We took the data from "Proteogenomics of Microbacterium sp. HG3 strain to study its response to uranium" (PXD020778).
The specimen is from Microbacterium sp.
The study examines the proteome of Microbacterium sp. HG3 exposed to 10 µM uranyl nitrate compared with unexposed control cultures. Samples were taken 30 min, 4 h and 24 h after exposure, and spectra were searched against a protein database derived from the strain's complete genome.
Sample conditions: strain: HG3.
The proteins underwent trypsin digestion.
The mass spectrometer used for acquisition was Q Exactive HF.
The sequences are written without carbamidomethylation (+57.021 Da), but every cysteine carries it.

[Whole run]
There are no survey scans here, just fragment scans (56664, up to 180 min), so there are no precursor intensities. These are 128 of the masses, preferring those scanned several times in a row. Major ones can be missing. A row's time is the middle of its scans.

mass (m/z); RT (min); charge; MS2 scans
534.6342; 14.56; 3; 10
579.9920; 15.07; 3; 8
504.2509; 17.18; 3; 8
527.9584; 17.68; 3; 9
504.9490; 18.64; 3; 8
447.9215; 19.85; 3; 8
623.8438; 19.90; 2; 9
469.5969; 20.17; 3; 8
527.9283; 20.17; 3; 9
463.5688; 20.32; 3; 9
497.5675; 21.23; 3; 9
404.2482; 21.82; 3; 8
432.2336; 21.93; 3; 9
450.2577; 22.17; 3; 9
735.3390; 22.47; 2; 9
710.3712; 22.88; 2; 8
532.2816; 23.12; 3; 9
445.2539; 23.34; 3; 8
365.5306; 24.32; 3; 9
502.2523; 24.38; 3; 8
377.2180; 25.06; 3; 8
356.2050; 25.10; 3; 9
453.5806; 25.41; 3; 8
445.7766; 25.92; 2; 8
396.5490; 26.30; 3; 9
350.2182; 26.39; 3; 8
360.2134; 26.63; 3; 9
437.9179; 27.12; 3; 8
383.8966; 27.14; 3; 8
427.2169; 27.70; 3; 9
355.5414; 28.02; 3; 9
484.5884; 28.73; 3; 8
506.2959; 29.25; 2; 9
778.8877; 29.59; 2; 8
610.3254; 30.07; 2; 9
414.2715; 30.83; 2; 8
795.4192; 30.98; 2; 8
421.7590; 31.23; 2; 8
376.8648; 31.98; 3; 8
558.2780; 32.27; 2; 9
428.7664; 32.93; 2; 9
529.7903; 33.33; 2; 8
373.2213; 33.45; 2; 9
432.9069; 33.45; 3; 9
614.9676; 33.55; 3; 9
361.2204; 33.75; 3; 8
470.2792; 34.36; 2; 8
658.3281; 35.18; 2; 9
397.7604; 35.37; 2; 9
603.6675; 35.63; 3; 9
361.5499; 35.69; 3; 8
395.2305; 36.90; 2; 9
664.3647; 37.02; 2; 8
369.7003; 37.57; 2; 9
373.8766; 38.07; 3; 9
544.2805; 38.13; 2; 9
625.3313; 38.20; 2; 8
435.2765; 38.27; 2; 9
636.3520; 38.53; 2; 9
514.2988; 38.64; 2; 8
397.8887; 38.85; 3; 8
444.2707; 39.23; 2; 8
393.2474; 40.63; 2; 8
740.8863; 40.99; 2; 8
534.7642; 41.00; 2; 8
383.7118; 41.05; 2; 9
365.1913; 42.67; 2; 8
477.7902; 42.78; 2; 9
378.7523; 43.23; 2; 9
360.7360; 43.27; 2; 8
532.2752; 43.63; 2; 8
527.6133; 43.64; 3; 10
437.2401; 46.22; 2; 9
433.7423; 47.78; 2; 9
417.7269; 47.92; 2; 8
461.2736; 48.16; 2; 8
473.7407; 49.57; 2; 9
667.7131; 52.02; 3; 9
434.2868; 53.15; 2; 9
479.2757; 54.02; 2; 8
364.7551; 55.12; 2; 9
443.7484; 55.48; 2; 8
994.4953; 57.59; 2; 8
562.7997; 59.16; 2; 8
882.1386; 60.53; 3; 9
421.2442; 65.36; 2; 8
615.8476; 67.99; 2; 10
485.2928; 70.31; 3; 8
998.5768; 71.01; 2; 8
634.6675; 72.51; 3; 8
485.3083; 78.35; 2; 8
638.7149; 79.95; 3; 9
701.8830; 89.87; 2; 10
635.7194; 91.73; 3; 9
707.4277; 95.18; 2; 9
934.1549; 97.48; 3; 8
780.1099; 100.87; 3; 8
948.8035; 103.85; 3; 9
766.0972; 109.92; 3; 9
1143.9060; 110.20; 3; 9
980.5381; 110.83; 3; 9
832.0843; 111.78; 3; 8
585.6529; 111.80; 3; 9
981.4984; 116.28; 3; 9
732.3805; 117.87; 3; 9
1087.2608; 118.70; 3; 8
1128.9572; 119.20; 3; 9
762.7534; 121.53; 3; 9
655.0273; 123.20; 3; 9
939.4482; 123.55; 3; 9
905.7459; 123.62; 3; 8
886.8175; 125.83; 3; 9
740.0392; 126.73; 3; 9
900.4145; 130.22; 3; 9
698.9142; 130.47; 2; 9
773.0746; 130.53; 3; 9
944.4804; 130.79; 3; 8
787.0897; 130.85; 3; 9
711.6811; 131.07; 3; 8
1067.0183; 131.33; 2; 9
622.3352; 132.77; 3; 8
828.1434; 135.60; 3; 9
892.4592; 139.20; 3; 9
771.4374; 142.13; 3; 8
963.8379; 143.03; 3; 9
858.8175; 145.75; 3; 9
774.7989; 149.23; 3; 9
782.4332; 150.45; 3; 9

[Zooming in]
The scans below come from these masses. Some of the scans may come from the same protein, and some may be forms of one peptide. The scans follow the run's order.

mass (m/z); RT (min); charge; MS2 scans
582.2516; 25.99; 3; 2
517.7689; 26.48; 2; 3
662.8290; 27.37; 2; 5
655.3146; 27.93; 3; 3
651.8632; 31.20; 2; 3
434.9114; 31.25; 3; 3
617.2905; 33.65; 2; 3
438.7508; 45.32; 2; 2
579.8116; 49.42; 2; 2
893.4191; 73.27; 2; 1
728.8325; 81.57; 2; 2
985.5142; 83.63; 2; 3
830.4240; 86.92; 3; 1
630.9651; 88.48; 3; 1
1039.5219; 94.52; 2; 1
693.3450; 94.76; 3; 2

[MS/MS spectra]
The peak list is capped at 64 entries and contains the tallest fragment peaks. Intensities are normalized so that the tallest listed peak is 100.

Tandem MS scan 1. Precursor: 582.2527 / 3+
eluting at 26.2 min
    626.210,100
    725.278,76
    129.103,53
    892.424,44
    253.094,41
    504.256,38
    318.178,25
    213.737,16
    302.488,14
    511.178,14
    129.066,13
Best hit: DHEEDVQSATEWGNK
Estimated confidence: low, 55%
Other contenders: DHEEDVQASTEWGNK - very low, 35%
Fragment matches for the first candidate:
- 129.103: y1-H2O
- 253.094: b2
- 318.178: y3
- 504.256: y4
- 511.178: b4
- 626.210: b5
- 725.278: b6
- 892.424: y8

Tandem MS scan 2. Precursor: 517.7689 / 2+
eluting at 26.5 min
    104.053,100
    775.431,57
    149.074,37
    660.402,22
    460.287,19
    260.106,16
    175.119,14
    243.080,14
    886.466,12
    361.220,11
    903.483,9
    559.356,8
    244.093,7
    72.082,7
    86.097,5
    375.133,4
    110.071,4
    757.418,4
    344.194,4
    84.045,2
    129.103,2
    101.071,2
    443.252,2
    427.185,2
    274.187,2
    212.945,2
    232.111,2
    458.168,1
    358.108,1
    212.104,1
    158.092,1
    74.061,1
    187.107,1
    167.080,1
Best hit: MQDTVVSVR
Estimated confidence: high, 99%
Fragment matches:
- 72.082: imm(V)
- 74.061: imm(T)
- 84.045: imm(Q-NH3)
- 101.071: imm(Q)
- 104.053: imm(M)
- 158.092: y1-NH3
- 175.119: y1
- 187.107: int(VS)
- 232.111: a2
- 243.080: b2-NH3
- 244.093: int(QD)
- 260.106: b2
- 274.187: y2
- 344.194: y3-NH3
- 358.108: b3-NH3
- 361.220: y3
- 375.133: b3
- 458.168: b4-H2O
- 460.287: y4
- 559.356: y5
- 660.402: y6
- 757.418: y7-H2O
- 775.431: y7
- 886.466: y8-NH3
- 903.483: y8

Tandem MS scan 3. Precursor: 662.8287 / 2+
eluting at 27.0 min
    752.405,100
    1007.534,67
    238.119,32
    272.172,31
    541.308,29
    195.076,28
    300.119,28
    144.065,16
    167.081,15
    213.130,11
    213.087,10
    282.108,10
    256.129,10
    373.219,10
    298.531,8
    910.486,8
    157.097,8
Best hit: [Acetyl]-TSSPSAPNPATPR
Estimated confidence: high, 99%
Fragment matches:
- 144.065: b1
- 213.087: b2-H2O
- 238.119: int(PSA-H2O)
- 256.129: int(PSA)
- 272.172: y2
- 300.119: b3-H2O
- 373.219: y3
- 541.308: y5
- 752.405: y7
- 910.486: y9
- 1007.534: y10

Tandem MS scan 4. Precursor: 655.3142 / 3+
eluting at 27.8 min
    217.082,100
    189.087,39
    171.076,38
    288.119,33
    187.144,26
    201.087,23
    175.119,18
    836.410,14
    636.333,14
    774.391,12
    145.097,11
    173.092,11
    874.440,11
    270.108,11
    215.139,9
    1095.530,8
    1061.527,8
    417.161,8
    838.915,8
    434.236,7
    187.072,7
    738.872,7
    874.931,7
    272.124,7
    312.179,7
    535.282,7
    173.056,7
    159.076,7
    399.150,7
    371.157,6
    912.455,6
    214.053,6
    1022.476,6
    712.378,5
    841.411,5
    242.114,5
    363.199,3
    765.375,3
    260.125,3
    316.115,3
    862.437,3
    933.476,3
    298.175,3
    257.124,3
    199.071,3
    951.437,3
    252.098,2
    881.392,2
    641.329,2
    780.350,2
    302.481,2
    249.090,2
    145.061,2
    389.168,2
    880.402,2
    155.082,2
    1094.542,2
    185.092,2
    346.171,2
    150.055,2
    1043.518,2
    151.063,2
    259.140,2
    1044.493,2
Best hit: TDAEAGQLRADAETTASTR
Estimated confidence: high, 99%
Fragment matches:
- 145.097: int(TA-CO)
- 155.082: int(TA-H2O)
- 159.076: int(AS)
- 173.092: int(TA)
- 175.119: y1
- 187.072: int(DA)
- 189.087: a2
- 199.071: b2-H2O
- 201.087: int(AE)
- 217.082: b2
- 257.124: int(AGQ)
- 259.140: y2-NH3
- 260.125: a3
- 270.108: b3-H2O
- 272.124: int(AEA)
- 288.119: b3
- 316.115: int(DAE)
- 346.171: y3-NH3
- 363.199: y3
- 389.168: a4
- 399.150: b4-H2O
- 417.161: b4
- 434.236: y4
- 535.282: y5
- 636.333: y6
- 738.872: y14++
- 765.375: y7
- 774.391: y15++
- 836.410: y8
- 838.915: y16++
- 874.440: y17++
- 951.437: y9
- 1022.476: y10

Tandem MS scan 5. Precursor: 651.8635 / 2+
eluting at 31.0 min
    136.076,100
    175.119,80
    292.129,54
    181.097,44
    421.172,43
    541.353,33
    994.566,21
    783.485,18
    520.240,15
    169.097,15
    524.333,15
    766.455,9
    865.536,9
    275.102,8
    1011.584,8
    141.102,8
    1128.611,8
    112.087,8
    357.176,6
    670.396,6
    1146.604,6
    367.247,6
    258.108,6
Best hit: YQEVIEPLRR
Estimated confidence: high, 99%
Fragment matches:
- 112.087: imm(R-NH3)
- 136.076: imm(Y)
- 175.119: y1
- 258.108: int(QE)
- 275.102: b2-NH3
- 292.129: b2
- 357.176: int(QEV)
- 367.247: int(PLR)
- 421.172: b3
- 520.240: b4
- 524.333: y4-NH3
- 541.353: y4
- 670.396: y5
- 766.455: y6-NH3
- 783.485: y6
- 865.536: y7-NH3
- 994.566: y8-NH3
- 1011.584: y8
- 1128.611: b9

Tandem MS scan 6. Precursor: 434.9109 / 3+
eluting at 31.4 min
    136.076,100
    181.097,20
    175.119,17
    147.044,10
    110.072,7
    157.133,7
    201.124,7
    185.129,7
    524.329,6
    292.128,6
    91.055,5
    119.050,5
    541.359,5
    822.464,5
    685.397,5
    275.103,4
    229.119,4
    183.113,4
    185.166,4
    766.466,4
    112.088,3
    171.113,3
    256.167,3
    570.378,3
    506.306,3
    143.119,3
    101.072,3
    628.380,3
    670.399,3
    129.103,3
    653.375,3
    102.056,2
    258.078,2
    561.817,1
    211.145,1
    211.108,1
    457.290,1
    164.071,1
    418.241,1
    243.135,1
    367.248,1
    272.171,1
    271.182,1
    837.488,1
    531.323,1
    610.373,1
The same neutral mass as scan 5, in a different charge state and at about the same time. The peaks in common include that scan's b2, y1, y4 and y5.
Best hit: YQEVIEPLRR
Estimated confidence: fairly high, 90%
Fragment matches:
- 101.072: imm(Q)
- 102.056: imm(E)
- 112.088: imm(R-NH3)
- 136.076: imm(Y)
- 175.119: y1
- 201.124: int(EV-CO)
- 211.108: int(EV-H2O)
- 211.145: int(PL)
- 229.119: int(EV)
- 243.135: int(IE)
- 271.182: y4++
- 275.103: b2-NH3
- 292.128: b2
- 367.248: int(PLR)
- 506.306: y8++
- 524.329: y4-NH3
- 541.359: y4
- 561.817: y9-NH3++
- 653.375: y5-NH3
- 670.399: y5
- 766.466: y6-NH3
Another precursor seems to contribute: IAALLHDIGKPR [z=3] - b2 185.129, b3 256.167, y2 272.171, y4 457.290, y6 685.397, y7 822.464

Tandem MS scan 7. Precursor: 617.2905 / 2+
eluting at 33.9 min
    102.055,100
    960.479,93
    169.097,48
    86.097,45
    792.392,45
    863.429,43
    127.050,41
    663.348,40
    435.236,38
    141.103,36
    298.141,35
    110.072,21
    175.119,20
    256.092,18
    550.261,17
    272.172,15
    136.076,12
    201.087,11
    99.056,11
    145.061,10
Best hit: GSEPAEIDYPR
Estimated confidence: high, 99%
Fragment matches:
- 86.097: imm(L/I)
- 102.055: imm(E)
- 127.050: b2-H2O
- 136.076: imm(Y)
- 141.103: int(PA-CO)
- 145.061: b2
- 169.097: int(PA)
- 175.119: y1
- 201.087: int(AE)
- 256.092: b3-H2O
- 272.172: y2
- 298.141: int(EPA)
- 435.236: y3
- 550.261: y4
- 663.348: y5
- 792.392: y6
- 863.429: y7
- 960.479: y8

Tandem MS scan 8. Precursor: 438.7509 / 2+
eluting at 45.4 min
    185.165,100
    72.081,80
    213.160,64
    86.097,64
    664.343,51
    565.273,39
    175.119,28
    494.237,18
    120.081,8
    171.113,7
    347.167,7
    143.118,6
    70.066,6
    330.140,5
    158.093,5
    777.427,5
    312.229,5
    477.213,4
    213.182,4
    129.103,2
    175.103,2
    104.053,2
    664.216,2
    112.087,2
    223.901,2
Best hit: VLVAFGDR
Estimated confidence: high, 99%
Fragment matches:
- 72.081: imm(V)
- 86.097: imm(L/I)
- 112.087: imm(R-NH3)
- 120.081: imm(F)
- 143.118: int(VA-CO)
- 158.093: y1-NH3
- 171.113: int(VA)
- 175.119: y1
- 185.165: a2
- 213.160: b2
- 312.229: b3
- 330.140: y3-NH3
- 347.167: y3
- 477.213: y4-NH3
- 494.237: y4
- 565.273: y5
- 664.343: y6
- 777.427: y7

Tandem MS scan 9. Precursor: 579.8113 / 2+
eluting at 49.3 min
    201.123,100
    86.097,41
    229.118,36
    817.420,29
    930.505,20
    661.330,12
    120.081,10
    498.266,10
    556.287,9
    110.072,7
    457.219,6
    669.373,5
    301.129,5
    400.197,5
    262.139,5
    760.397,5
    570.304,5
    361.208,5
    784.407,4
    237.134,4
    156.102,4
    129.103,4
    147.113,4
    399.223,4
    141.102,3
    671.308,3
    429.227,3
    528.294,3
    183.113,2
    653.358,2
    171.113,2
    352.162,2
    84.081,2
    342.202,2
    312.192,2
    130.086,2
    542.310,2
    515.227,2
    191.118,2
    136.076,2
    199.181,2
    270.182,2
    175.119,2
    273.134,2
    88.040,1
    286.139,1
Best hit: DILGVYHVDK
Estimated confidence: high, 99%
Fragment matches:
- 84.081: imm(K-NH3)
- 86.097: imm(L/I)
- 88.040: a1
- 110.072: imm(H)
- 129.103: y1-H2O
- 130.086: y1-NH3
- 136.076: imm(Y)
- 147.113: y1
- 171.113: int(LG)
- 201.123: a2
- 229.118: b2
- 237.134: int(HV)
- 262.139: y2
- 270.182: int(LGV)
- 273.134: int(YH-CO)
- 301.129: int(YH)
- 342.202: b3
- 352.162: int(HVD)
- 361.208: y3
- 399.223: b4
- 400.197: int(VYH)
- 457.219: int(GVYH)
- 498.266: y4
- 515.227: int(YHVD)
- 661.330: y5
- 760.397: y6
- 817.420: y7
- 930.505: y8

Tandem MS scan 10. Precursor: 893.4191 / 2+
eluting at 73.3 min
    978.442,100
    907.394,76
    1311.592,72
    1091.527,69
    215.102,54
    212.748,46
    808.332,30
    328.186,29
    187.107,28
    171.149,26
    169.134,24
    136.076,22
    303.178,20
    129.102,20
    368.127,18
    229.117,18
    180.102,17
Best hit: DVLM[Oxidation]GYLAVDSDAGSEK
Estimated confidence: fairly high, 90%
Fragment matches:
- 129.102: y1-H2O
- 136.076: imm(Y)
- 187.107: a2
- 215.102: b2
- 328.186: b3
- 368.127: int(M[Oxidation]GY)
- 808.332: y8
- 907.394: y9
- 978.442: y10
- 1091.527: y11
- 1311.592: y13

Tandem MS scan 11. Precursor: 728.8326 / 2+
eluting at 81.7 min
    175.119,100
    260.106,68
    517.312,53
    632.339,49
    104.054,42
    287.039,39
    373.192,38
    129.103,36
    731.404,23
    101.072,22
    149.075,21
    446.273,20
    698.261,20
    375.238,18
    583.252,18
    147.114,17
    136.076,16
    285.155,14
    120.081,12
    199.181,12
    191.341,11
Best hit: no reliable match

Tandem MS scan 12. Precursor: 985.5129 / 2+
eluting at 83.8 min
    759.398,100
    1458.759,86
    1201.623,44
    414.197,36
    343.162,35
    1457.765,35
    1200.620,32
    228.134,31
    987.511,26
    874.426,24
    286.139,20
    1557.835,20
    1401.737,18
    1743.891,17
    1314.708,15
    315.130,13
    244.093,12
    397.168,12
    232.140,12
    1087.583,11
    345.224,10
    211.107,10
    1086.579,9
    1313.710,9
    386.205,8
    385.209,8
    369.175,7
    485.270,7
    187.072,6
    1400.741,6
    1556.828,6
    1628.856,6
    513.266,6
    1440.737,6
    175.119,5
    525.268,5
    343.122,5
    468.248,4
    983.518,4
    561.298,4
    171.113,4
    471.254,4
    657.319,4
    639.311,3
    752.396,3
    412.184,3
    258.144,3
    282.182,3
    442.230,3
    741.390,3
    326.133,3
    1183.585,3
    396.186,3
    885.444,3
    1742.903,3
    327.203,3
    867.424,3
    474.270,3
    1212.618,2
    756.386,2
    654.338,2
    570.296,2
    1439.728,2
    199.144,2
Best hit: VQDAVGSINVLDPTSELGR
Estimated confidence: high, 99%
Fragment matches:
- 171.113: int(AV)
- 175.119: y1
- 187.072: int(DA)
- 211.107: b2-NH3
- 228.134: b2
- 232.140: y2
- 244.093: int(QD)
- 258.144: int(GSI)
- 286.139: int(DAV)
- 315.130: int(QDA)
- 326.133: b3-NH3
- 327.203: int(INV)
- 343.162: b3
- 345.224: y3
- 386.205: a4
- 396.186: b4-H2O
- 397.168: b4-NH3
- 414.197: b4
- 442.230: int(NVLD)
- 474.270: y4
- 485.270: a5
- 513.266: b5
- 561.298: y5
- 639.311: b7-H2O
- 657.319: b7
- 741.390: y7-H2O
- 752.396: b8-H2O
- 759.398: y7
- 867.424: b9-NH3
- 874.426: y8
- 983.518: b10
- 987.511: y9
- 1086.579: y10
- 1087.583: y10 iso1
- 1183.585: y11-NH3
- 1200.620: y11
- 1201.623: y11 iso1
- 1313.710: y12
- 1400.741: y13
- 1440.737: y14-NH3
- 1457.765: y14
- 1556.828: y15
- 1742.903: y17

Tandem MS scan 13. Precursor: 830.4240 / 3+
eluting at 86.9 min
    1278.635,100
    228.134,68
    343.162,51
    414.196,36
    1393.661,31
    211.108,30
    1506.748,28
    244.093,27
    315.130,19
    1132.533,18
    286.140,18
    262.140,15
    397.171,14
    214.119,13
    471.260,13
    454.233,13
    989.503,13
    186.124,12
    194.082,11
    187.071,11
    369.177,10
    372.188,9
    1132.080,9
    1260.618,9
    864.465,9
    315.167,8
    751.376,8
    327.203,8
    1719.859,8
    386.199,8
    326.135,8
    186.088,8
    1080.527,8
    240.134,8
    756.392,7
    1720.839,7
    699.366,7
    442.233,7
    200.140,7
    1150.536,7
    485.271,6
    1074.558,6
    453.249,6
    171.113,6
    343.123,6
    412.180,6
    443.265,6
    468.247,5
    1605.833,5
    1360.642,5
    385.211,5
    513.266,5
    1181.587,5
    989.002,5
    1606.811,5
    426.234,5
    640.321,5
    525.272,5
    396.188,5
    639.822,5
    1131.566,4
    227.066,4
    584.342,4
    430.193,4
Against scan 12, this peptide measures about 519.24 Da heavier. The peaks in common include that scan's b2, b3, b4 and b5. Shifted by that mass: that scan's y2 to 751.376 (y6 here), y3 to 864.465 (y7 here), y5 to 1080.527 (y9 here), y7 to 1278.635 (y11 here), y8 to 1393.661 (y12 here).
Best hit: VQDAVGSINVLDPTSELGRFEDK
Estimated confidence: high, 99%
Fragment matches:
- 171.113: int(AV)
- 186.124: int(NV-CO)
- 187.071: int(DA)
- 200.140: a2
- 211.108: b2-NH3
- 214.119: int(NV)
- 228.134: b2
- 244.093: int(QD)
- 262.140: y2
- 286.140: int(DAV)
- 315.130: int(QDA)
- 315.167: a3
- 326.135: b3-NH3
- 327.203: int(INV)
- 343.162: b3
- 372.188: int(GSIN)
- 396.188: b4-H2O
- 397.171: b4-NH3
- 414.196: b4
- 442.233: int(NVLD)
- 485.271: a5
- 513.266: b5
- 639.822: y11++
- 640.321: y11++ iso1
- 751.376: y6
- 864.465: y7
- 989.002: y18++
- 1080.527: y9
- 1131.566: y21++
- 1181.587: y10
- 1260.618: y11-H2O
- 1278.635: y11
- 1393.661: y12
- 1506.748: y13
- 1719.859: y15

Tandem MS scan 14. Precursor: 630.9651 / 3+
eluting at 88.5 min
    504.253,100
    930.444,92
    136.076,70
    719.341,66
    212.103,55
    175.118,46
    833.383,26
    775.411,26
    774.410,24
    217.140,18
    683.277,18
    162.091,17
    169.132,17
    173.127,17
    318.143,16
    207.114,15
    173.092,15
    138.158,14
Best hit: FSMFSTFIPNSQGAGGSR
Estimated confidence: fairly high, 90%
Fragment matches:
- 175.118: y1
- 207.114: a2
- 212.103: int(PN)
- 504.253: y6
- 683.277: b6-H2O
- 719.341: y8
- 833.383: y9
- 930.444: y10

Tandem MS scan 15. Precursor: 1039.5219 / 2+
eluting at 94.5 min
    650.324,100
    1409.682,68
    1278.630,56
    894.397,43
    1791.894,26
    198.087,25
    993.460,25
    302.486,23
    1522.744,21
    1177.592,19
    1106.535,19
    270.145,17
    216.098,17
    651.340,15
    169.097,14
Best hit: ASGAPATLMTALVEDPTGYGR
Estimated confidence: fairly high, 90%
Fragment matches:
- 169.097: int(AP)
- 198.087: b3-H2O
- 216.098: b3
- 270.145: int(PAT)
- 650.324: y6
- 651.340: b8-H2O
- 894.397: y8
- 993.460: y9
- 1106.535: y10
- 1177.592: y11
- 1278.630: y12
- 1409.682: y13
- 1522.744: y14
- 1791.894: y17

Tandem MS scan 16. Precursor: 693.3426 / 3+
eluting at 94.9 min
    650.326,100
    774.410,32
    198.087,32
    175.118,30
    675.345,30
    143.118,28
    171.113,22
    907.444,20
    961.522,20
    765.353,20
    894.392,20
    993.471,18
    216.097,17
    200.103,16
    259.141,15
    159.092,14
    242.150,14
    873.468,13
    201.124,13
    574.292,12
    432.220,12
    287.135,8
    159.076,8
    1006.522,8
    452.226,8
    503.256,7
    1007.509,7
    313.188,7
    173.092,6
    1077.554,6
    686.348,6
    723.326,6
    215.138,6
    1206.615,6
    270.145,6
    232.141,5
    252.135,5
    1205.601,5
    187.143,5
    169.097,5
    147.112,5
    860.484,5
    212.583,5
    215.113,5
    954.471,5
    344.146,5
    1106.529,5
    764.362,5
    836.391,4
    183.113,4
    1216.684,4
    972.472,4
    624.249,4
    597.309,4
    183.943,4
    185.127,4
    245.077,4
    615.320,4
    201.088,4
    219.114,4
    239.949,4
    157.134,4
The same neutral mass as scan 15, in a different charge state and at about the same time. The peaks in common include that scan's b3, y6, y8 and y9.
Best hit: ASGAPATLMTALVEDPTGYGR
Estimated confidence: high, 99%
Fragment matches:
- 159.076: b2
- 175.118: y1
- 198.087: b3-H2O
- 215.113: y2-NH3
- 216.097: b3
- 232.141: y2
- 252.135: int(PAT-H2O)
- 259.141: a4
- 270.145: int(PAT)
- 287.135: b4
- 344.146: int(VED)
- 452.226: y4
- 615.320: int(PATLMT)
- 650.326: y6
- 765.353: y7
- 894.392: y8
- 954.471: b11-H2O
- 972.472: b11
- 993.471: y9

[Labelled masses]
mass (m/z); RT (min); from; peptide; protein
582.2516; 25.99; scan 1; DHEEDVQSATEWGNK (uncertain); -
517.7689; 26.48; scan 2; MQDTVVSVR; UPF0182 protein F6W70_05645 (A0AAD3ZZE3)
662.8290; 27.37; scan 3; [Acetyl]-TSSPSAPNPATPR; UPF0182 protein F6W70_05645 (A0AAD3ZZE3)
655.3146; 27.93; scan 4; TDAEAGQLRADAETTASTR; UPF0182 protein F6W70_05645 (A0AAD3ZZE3)
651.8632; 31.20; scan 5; YQEVIEPLRR; UPF0182 protein F6W70_05645 (A0AAD3ZZE3)
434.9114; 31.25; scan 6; YQEVIEPLRR; UPF0182 protein F6W70_05645 (A0AAD3ZZE3)
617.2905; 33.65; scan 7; GSEPAEIDYPR; UPF0182 protein F6W70_05645 (A0AAD3ZZE3)
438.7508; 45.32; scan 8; VLVAFGDR; UPF0182 protein F6W70_05645 (A0AAD3ZZE3)
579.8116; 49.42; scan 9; DILGVYHVDK; UPF0182 protein F6W70_05645 (A0AAD3ZZE3)
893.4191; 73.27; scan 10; DVLM[Oxidation]GYLAVDSDAGSEK; UPF0182 protein F6W70_05645 (A0AAD3ZZE3)
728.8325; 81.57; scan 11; unlabelled; -
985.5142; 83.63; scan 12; VQDAVGSINVLDPTSELGR; PspA/IM30 family protein (A0ACD4B208)
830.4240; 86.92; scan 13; VQDAVGSINVLDPTSELGRFEDK; PspA/IM30 family protein (A0ACD4B208)
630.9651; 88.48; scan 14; FSMFSTFIPNSQGAGGSR; UPF0182 protein F6W70_05645 (A0AAD3ZZE3)
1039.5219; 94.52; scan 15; ASGAPATLMTALVEDPTGYGR; -
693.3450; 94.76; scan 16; ASGAPATLMTALVEDPTGYGR; -

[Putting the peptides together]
- Scans 2, 3, 4, 5, 6, 7, 8, 9, 10 and 14: 9 peptides of UPF0182 protein F6W70_05645 (F6W70_05645, A0AAD3ZZE3, Microbacterium maritypicum). These scans cover residues 2-14, 102-111, 346-364, 402-410, 490-500, 689-698, 739-773 and 860-867 of its 970 residues.
- Scans 12 and 13: 2 peptides of PspA/IM30 family protein (NMQ05_11045, A0ACD4B208, Microbacterium maritypicum). These scans cover residues 169-191 of its 247 residues.